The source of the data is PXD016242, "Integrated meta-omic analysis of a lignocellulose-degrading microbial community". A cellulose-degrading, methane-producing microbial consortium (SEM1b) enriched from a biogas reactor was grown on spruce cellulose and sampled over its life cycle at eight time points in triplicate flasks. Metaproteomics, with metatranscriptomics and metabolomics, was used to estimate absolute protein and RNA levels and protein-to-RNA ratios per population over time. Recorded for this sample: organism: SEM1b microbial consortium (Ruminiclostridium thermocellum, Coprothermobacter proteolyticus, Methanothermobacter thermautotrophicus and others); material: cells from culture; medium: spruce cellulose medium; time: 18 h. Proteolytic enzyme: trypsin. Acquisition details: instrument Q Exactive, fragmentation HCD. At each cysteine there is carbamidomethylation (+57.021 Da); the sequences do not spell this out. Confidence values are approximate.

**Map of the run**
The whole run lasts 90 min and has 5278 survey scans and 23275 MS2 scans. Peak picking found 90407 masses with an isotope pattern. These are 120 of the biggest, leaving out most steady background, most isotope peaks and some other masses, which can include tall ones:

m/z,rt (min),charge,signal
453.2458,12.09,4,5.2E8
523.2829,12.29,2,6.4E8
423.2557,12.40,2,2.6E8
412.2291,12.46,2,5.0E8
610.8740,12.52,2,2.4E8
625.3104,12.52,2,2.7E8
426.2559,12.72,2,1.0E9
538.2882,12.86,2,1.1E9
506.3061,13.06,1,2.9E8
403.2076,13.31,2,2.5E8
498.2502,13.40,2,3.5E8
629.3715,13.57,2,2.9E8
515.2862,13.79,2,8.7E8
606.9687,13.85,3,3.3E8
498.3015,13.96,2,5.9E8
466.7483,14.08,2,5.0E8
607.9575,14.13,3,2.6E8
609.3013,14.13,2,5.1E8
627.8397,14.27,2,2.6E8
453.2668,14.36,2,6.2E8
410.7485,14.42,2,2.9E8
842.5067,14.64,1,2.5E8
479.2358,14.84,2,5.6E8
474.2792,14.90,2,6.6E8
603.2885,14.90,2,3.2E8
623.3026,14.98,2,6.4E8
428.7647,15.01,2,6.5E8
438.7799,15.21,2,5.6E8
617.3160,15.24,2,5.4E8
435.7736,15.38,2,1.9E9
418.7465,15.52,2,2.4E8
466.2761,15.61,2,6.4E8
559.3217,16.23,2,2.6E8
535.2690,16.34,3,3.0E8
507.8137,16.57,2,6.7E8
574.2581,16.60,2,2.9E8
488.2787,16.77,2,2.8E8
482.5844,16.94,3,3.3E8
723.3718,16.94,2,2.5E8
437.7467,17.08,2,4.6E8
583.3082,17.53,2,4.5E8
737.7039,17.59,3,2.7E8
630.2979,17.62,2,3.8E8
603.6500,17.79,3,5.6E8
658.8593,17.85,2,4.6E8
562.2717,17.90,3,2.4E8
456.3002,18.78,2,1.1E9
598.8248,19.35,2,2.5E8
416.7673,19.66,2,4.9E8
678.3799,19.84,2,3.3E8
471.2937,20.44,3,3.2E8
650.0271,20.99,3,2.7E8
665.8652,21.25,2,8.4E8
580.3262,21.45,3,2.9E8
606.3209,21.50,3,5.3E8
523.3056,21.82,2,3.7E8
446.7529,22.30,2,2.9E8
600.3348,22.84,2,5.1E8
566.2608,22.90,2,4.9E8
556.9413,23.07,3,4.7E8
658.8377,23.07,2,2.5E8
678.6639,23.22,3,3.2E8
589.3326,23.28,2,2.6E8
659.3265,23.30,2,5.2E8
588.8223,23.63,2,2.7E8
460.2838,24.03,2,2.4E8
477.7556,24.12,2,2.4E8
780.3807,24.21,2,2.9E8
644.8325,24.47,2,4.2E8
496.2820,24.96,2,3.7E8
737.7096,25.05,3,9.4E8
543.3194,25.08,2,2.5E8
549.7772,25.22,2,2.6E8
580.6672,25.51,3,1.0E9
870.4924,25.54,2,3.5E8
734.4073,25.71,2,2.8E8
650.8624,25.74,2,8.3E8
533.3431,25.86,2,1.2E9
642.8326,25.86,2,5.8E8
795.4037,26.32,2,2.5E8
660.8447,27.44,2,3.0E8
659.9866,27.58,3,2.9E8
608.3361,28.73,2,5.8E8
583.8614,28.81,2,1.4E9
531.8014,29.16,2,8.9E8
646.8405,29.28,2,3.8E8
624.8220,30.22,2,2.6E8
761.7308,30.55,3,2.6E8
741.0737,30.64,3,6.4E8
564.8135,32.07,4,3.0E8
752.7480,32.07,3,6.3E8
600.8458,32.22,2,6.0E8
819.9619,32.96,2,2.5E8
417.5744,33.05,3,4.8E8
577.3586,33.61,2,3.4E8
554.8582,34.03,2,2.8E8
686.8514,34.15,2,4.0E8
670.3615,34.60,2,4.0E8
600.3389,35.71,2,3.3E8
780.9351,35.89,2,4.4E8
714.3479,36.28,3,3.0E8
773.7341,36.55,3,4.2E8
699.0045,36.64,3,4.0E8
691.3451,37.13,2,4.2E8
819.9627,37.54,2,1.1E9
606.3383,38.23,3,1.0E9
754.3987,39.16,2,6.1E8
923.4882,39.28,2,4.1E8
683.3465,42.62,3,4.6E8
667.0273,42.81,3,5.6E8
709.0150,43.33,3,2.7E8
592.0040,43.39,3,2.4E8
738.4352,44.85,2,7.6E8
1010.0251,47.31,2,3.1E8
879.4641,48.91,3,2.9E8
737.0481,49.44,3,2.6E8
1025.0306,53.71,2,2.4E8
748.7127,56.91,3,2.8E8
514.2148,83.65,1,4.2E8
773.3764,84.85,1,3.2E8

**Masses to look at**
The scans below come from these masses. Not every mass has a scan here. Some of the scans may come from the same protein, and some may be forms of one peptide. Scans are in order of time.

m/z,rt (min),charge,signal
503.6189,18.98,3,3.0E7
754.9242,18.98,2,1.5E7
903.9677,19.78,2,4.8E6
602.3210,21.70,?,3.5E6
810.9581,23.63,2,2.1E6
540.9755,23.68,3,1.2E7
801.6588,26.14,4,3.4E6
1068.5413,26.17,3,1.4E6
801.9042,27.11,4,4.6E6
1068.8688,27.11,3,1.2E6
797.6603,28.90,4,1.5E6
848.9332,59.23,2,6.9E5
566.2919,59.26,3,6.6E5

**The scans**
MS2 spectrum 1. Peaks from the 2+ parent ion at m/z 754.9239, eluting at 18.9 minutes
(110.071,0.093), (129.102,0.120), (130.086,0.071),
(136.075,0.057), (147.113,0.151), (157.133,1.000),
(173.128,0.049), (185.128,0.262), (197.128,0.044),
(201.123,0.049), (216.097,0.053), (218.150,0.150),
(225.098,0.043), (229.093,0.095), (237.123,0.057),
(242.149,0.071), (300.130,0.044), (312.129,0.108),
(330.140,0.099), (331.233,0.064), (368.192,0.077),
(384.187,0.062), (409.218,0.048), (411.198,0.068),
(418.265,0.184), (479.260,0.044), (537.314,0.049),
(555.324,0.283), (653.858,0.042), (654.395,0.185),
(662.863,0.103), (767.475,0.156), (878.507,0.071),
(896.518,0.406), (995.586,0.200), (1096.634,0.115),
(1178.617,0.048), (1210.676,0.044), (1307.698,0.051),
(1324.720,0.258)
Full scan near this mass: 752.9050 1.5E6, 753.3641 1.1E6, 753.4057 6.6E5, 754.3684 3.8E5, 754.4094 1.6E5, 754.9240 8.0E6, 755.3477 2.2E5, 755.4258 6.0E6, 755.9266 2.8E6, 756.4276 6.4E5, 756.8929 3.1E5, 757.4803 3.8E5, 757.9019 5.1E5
Peptide: AIGGNTVEIVHSLAK (prob. 99%)
Marked peaks: 157.133 = a2, 896.518 = y8, 555.324 = y5, 185.128 = b2, 1324.720 = y13, 995.586 = y9, 654.395 = y6, 418.265 = y4, 767.475 = y7, 147.113 = y1, 218.150 = y2, 129.102 = y1-18, 1096.634 = y10, 662.863 = y13(2+), 330.140 = int(GGNT), 229.093 = int(GGN), 110.071 = imm H, 242.149 = b3, 878.507 = y8-18, 130.086 = y1-17, 331.233 = y3, 216.097 = int(NT), 1307.698 = y13-17, 201.123 = y2-17, 537.314 = y5-18, 1178.617 = b12, 409.218 = int(HSLA), 1210.676 = y11, 479.260 = int(EIVH), 225.098 = int(HS), 653.858 = y13-18(2+)

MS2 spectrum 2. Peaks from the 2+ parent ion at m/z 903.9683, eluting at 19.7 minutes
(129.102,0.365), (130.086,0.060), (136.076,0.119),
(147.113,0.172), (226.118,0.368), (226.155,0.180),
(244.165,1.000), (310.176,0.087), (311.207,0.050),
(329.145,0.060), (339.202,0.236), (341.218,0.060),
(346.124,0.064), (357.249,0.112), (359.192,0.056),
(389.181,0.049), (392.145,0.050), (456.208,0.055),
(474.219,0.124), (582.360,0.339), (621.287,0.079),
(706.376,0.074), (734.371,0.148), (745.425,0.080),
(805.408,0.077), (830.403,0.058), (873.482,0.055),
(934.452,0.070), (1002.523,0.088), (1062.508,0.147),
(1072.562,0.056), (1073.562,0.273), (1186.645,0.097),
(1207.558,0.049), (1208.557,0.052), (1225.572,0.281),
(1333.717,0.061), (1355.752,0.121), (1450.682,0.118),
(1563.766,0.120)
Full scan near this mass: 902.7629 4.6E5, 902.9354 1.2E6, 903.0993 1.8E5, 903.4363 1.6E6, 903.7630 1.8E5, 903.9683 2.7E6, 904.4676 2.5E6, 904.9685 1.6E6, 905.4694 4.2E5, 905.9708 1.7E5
Peptide: KTEDFIAEQYPQIPK (prob. 99%)
Marked peaks: 244.165 = y2, 226.118 = int(PQ), 129.102 = y1-18, 582.360 = y5, 1225.572 = b10, 1073.562 = y9, 339.202 = int(PQI), 226.155 = y2-18, 147.113 = y1, 734.371 = b6, 1062.508 = b9, 474.219 = b4, 1563.766 = b13, 136.076 = imm Y, 1450.682 = b12, 357.249 = y3, 1186.645 = y10, 1002.523 = y8, 745.425 = y6, 621.287 = b5, 805.408 = b7, 706.376 = a6, 934.452 = b8, 346.124 = int(TED), 1333.717 = y11, 130.086 = y1-17, 329.145 = int(AEQ), 359.192 = b3, 873.482 = y7, 456.208 = b4-18, 1208.557 = b10-18+i, 392.145 = int(EDF), 1207.558 = b10-18, 389.181 = int(QYP)

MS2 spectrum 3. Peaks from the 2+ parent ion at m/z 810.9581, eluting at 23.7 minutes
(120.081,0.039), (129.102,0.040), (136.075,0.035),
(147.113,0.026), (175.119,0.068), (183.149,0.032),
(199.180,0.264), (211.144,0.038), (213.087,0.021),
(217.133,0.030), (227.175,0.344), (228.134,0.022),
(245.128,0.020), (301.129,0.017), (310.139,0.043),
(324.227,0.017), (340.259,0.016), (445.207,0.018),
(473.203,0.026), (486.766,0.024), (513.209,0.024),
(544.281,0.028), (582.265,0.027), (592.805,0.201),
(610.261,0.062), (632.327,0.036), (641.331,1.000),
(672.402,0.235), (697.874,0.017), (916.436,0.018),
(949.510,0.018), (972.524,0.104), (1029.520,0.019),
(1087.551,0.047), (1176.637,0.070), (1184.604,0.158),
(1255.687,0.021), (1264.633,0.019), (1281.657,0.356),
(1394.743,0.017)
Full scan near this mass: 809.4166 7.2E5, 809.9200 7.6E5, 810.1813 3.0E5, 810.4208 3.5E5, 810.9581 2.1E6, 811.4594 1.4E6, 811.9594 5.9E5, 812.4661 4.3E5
Peptide: LIIPPDYHPTLSVR (prob. 99%)
Marked peaks: 641.331 = y11(2+), 1281.657 = y11, 227.175 = b2, 199.180 = a2, 672.402 = y6, 592.805 = y10(2+), 1184.604 = y10, 972.524 = y8, 175.119 = y1, 610.261 = int(PPDYH), 1087.551 = y9, 310.139 = int(PPD), 211.144 = int(IP), 632.327 = y11-18(2+), 136.075 = imm Y, 183.149 = int(IP-28), 544.281 = y9(2+), 473.203 = int(PPDY), 486.766 = y8(2+), 513.209 = int(PDYH), 213.087 = int(PD), 1264.633 = y11-17, 949.510 = b8, 1394.743 = y12, 697.874 = y12(2+), 324.227 = int(IIP), 301.129 = int(YH), 340.259 = b3

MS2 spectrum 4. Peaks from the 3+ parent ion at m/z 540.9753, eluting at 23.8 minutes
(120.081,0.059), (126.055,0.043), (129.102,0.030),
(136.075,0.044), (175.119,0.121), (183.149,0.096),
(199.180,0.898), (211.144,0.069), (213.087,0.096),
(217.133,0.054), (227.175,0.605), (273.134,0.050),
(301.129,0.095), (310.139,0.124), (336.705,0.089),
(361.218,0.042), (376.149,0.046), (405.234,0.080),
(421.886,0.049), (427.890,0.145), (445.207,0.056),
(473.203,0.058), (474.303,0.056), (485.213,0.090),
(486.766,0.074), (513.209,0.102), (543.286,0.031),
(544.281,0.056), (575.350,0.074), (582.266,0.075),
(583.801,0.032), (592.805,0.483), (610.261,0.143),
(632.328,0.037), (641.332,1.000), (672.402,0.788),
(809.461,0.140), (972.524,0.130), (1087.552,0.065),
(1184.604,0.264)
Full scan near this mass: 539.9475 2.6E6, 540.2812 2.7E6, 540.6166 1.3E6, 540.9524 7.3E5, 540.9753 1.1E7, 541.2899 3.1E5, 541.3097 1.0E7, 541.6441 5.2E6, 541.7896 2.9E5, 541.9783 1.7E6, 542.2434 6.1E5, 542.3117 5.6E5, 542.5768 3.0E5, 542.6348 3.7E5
Same neutral mass as scan 3, at another charge and at about the same time. Shared peaks include that scan's y6, y8, y8(2+), y9, y9(2+), y10, y10(2+) and y11(2+).
Peptide: LIIPPDYHPTLSVR (prob. 99%)
Marked peaks: 641.332 = y11(2+), 199.180 = a2, 672.402 = y6, 227.175 = b2, 592.805 = y10(2+), 1184.604 = y10, 427.890 = y11(3+), 610.261 = int(PPDYH), 809.461 = y7, 972.524 = y8, 310.139 = int(PPD), 175.119 = y1, 513.209 = int(PDYH), 213.087 = int(PD), 183.149 = int(IP-28), 301.129 = int(YH), 336.705 = y6(2+), 405.234 = y7(2+), 486.766 = y8(2+), 575.350 = y5, 211.144 = int(IP), 1087.552 = y9, 473.203 = int(PPDY), 544.281 = y9(2+), 474.303 = y4, 273.134 = int(YH-28), 376.149 = int(PDY), 136.075 = imm Y, 361.218 = y3, 632.328 = y11-18(2+), 583.801 = y10-18(2+)

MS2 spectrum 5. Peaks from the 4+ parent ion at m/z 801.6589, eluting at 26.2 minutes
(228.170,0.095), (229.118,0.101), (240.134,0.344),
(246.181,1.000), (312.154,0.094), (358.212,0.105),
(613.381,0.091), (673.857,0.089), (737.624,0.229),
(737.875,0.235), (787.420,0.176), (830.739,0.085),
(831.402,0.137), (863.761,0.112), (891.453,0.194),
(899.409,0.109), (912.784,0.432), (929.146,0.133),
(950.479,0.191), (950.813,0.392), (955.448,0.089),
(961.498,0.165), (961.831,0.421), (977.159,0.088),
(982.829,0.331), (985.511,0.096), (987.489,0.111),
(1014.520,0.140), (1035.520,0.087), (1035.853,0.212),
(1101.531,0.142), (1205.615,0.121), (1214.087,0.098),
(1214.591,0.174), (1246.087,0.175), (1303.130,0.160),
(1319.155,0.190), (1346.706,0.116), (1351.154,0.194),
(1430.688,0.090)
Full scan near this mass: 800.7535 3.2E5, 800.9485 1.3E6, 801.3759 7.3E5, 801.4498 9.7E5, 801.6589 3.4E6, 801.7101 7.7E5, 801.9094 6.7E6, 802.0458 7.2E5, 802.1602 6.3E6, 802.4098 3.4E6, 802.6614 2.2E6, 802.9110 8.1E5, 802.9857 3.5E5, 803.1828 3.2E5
Peptide: VSAPLFVRPETGM(ox)NDNLNGVERPVSFDVK (prob. 90%)
Marked peaks: 246.181 = y2, 912.784 = y24(3+), 950.813 = y25(3+)+i, 240.134 = b3-18, 982.829 = y26(3+), 1035.853 = y28(3+)+i, 950.479 = y25(3+), 787.420 = y14(2+), 1346.706 = y12, 863.761 = y23(3+), 358.212 = int(PLF), 228.170 = y2-18, 613.381 = int(PLFVR), 673.857 = y12(2+), 1035.520 = y28(3+), 830.739 = y22(3+)

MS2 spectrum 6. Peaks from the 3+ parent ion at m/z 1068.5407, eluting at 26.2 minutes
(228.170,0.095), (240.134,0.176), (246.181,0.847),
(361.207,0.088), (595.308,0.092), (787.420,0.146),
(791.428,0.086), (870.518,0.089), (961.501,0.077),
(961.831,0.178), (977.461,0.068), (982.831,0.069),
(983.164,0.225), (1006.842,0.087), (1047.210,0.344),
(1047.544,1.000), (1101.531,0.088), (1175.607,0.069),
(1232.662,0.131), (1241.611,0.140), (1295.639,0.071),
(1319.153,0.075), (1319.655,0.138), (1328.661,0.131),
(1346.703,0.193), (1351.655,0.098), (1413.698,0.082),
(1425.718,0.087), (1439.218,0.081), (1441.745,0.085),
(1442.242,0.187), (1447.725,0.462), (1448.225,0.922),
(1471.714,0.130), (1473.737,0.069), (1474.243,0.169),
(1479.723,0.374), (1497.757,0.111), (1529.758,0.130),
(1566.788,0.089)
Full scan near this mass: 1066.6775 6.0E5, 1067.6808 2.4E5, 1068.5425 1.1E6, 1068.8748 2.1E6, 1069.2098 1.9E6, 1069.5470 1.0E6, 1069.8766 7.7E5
The same neutral mass as scan 5, in a different charge state and at about the same time. Recurring here: scan 5's y2, y12, y14(2+) and y26(3+).
Peptide: VSAPLFVRPETGM(ox)NDNLNGVERPVSFDVK (prob. 90%)
Marked peaks: 1047.544 = p-64(3+)+i, 246.181 = y2, 1479.723 = b27(2+), 1047.210 = p-64(3+), 983.164 = y26(3+)+i, 1346.703 = y12, 1442.242 = y26-64(2+)+i, 240.134 = b3-18, 1474.243 = y26(2+)+i, 787.420 = y14(2+), 1232.662 = y11, 1497.757 = b14-18, 228.170 = y2-18, 595.308 = y5, 870.518 = b8, 1566.788 = b15-64, 361.207 = y3, 791.428 = y7, 1441.745 = y26-64(2+), 1413.698 = b26-17(2+), 1473.737 = y26(2+), 982.831 = y26(3+)

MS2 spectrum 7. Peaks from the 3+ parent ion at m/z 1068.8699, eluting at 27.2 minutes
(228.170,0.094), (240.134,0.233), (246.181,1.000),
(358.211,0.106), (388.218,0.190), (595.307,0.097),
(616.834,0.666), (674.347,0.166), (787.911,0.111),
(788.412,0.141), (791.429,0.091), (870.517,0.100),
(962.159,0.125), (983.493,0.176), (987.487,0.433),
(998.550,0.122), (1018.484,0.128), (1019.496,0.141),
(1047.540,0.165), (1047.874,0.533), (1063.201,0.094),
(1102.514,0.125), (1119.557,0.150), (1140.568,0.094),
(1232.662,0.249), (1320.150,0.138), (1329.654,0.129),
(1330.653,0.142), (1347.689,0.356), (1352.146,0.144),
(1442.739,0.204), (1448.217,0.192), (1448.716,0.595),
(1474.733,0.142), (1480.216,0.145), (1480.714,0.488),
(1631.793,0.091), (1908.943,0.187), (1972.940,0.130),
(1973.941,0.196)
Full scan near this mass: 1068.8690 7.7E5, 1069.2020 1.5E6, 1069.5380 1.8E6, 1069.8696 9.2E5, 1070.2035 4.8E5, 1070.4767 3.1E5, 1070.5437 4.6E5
Relative to scan 5, the neutral mass is about 0.98 Da heavier. The peaks in common include that scan's y2. Shifted by that mass, divided by the ion's charge: that scan's y12 to 1347.689, y12(2+) to 674.347, y14(2+) to 787.911.
Peptide: VSAPLFVRPETGM(ox)NDNLN(deam)GVERPVSFDVK (prob. 85%) / anything else (prob. 15%)
Marked peaks: 246.181 = y2, 616.834 = y11(2+), 1047.874 = p-64(3+)+i, 1480.714 = b27(2+)+i, 1347.689 = y12, 1232.662 = y11, 240.134 = b3-18, 1973.941 = b18+i, 1908.943 = b18-64, 674.347 = y12(2+), 1047.540 = p-64(3+), 1480.216 = b27(2+), 1330.653 = y12-17, 788.412 = y14(2+)+i, 1972.940 = b18, 787.911 = y14(2+), 358.211 = int(PLF), 870.517 = b8, 595.307 = y5, 1063.201 = p-17(3+), 228.170 = y2-18, 791.429 = y7

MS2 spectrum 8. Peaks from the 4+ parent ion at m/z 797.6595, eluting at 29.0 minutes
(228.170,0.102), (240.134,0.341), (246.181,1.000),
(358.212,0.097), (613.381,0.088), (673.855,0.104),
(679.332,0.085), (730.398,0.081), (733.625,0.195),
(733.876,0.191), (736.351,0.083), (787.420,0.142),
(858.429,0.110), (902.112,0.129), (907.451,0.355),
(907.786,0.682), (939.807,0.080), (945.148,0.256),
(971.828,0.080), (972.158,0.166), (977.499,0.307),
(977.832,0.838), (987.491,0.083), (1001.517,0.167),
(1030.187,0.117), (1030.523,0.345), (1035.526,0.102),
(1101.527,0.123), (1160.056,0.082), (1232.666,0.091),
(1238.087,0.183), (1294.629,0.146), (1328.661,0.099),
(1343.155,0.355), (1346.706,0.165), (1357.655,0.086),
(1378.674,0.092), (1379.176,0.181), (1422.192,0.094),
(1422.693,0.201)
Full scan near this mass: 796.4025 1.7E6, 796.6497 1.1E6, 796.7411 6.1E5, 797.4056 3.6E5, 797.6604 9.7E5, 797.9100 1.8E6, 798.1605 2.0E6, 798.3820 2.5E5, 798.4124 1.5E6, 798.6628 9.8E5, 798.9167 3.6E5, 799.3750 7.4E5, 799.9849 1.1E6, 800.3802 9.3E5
Compared with scan 6, this peptide measures about 15.99 Da lighter. Recurring here: that scan's y2, y11, y12 and y14(2+). Shifted by that mass, divided by the ion's charge: that scan's y26(3+) to 977.499.
Peptide: VSAPLFVRPETGMNDNLNGVERPVSFDVK (prob. 90%)
Marked peaks: 246.181 = y2, 977.832 = y26(3+)+i, 907.786 = y24(3+)+i, 907.451 = y24(3+), 1030.523 = y28(3+)+i, 240.134 = b3-18, 977.499 = y26(3+), 945.148 = y25(3+), 1346.706 = y12, 787.420 = y14(2+), 1030.187 = y28(3+), 858.429 = y23(3+), 673.855 = y12(2+), 228.170 = y2-18, 358.212 = int(PLF), 1232.666 = y11, 613.381 = int(PLFVR), 730.398 = y13(2+)

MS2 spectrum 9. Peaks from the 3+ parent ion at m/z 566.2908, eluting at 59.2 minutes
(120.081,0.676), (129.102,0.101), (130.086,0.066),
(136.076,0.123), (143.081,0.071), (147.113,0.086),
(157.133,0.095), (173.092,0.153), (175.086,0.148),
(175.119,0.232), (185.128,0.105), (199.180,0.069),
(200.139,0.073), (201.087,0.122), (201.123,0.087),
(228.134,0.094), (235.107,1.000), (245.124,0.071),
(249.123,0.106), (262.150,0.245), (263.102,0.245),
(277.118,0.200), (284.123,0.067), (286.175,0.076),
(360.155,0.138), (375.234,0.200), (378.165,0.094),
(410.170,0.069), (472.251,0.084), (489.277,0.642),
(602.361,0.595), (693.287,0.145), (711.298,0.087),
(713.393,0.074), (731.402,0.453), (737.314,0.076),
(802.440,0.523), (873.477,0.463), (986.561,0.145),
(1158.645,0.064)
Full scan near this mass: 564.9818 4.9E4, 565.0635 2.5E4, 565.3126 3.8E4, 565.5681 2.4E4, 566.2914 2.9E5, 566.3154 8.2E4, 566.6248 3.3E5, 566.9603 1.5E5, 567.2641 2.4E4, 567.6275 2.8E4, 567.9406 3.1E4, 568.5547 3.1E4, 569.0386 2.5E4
Peptide: DFFETALAAELNLSR (prob. 99%)
Marked peaks: 235.107 = a2, 120.081 = imm F, 489.277 = y4, 602.361 = y5, 802.440 = y7, 873.477 = y8, 731.402 = y6, 262.150 = y2, 263.102 = b2, 175.119 = y1, 375.234 = y3, 277.118 = int(FE), 173.092 = int(TA), 986.561 = y9, 693.287 = b6-18, 360.155 = int(FET-18), 201.087 = int(AE), 249.123 = int(FE-28), 185.128 = int(AL), 157.133 = int(AL-28), 378.165 = int(FET), 228.134 = int(LN), 201.123 = int(LS), 711.298 = b6, 472.251 = y4-17, 286.175 = int(TAL), 713.393 = y6-18, 200.139 = int(LN-28), 143.081 = int(AA), 245.124 = y2-17, 410.170 = b3, 1158.645 = y11

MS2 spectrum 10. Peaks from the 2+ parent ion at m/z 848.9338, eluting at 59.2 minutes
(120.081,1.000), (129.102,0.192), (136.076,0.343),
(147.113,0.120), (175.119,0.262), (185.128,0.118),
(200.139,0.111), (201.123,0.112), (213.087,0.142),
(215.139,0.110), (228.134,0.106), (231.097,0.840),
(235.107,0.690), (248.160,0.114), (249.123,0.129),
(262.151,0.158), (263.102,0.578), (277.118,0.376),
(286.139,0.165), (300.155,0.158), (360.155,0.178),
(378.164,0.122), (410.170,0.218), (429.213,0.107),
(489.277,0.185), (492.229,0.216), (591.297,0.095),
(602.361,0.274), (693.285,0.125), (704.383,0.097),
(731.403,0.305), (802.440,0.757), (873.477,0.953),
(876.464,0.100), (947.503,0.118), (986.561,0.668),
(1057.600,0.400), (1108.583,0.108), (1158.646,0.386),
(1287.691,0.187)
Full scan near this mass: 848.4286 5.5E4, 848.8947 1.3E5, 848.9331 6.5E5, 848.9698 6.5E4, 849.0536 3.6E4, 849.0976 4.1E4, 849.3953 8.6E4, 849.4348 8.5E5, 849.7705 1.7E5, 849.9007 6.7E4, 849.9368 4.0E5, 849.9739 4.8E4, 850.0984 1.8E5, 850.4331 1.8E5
Same neutral mass as scan 9, in a different charge state and at about the same time. Recurring here: that scan's y2, y4, y5, y6, y7, y8, y9 and y11.
Peptide: DFFETALAAELNLSR (prob. 99%)
Marked peaks: 120.081 = imm F, 873.477 = y8, 231.097 = int(ET), 802.440 = y7, 235.107 = a2, 986.561 = y9, 263.102 = b2, 1057.600 = y10, 1158.646 = y11, 277.118 = int(FE), 731.403 = y6, 602.361 = y5, 175.119 = y1, 410.170 = b3, 1287.691 = y12, 489.277 = y4, 360.155 = int(FET-18), 262.151 = y2, 213.087 = int(ET-18), 249.123 = int(FE-28), 693.285 = b6-18, 378.164 = int(FET), 185.128 = int(AL), 201.123 = int(LS), 200.139 = int(LN-28), 228.134 = int(LN)

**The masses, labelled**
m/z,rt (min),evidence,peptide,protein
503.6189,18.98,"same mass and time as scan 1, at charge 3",AIGGNTVEIVHSLAK,asnA
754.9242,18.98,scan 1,AIGGNTVEIVHSLAK,asnA
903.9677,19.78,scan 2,KTEDFIAEQYPQIPK,asnA
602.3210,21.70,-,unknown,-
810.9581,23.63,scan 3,LIIPPDYHPTLSVR,asnA
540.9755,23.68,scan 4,LIIPPDYHPTLSVR,asnA
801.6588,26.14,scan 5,VSAPLFVRPETGM(ox)NDNLNGVERPVSFDVK,asnA
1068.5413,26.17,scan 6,VSAPLFVRPETGM(ox)NDNLNGVERPVSFDVK,asnA
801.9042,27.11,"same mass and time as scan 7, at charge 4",VSAPLFVRPETGM(ox)NDNLN(deam)GVERPVSFDVK,asnA
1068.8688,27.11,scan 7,VSAPLFVRPETGM(ox)NDNLN(deam)GVERPVSFDVK,asnA
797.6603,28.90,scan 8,VSAPLFVRPETGMNDNLNGVERPVSFDVK,asnA
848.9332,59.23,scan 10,DFFETALAAELNLSR,asnA
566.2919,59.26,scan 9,DFFETALAAELNLSR,asnA

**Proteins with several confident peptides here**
- Scans 1, 2, 3, 4, 5, 6, 7, 8, 9 and 10: 5 peptides of Aspartate--ammonia ligase (asnA, A3DBI1, Acetivibrio thermocellus). These scans cover residues 8-21, 32-90 and 160-174 of its 340 residues.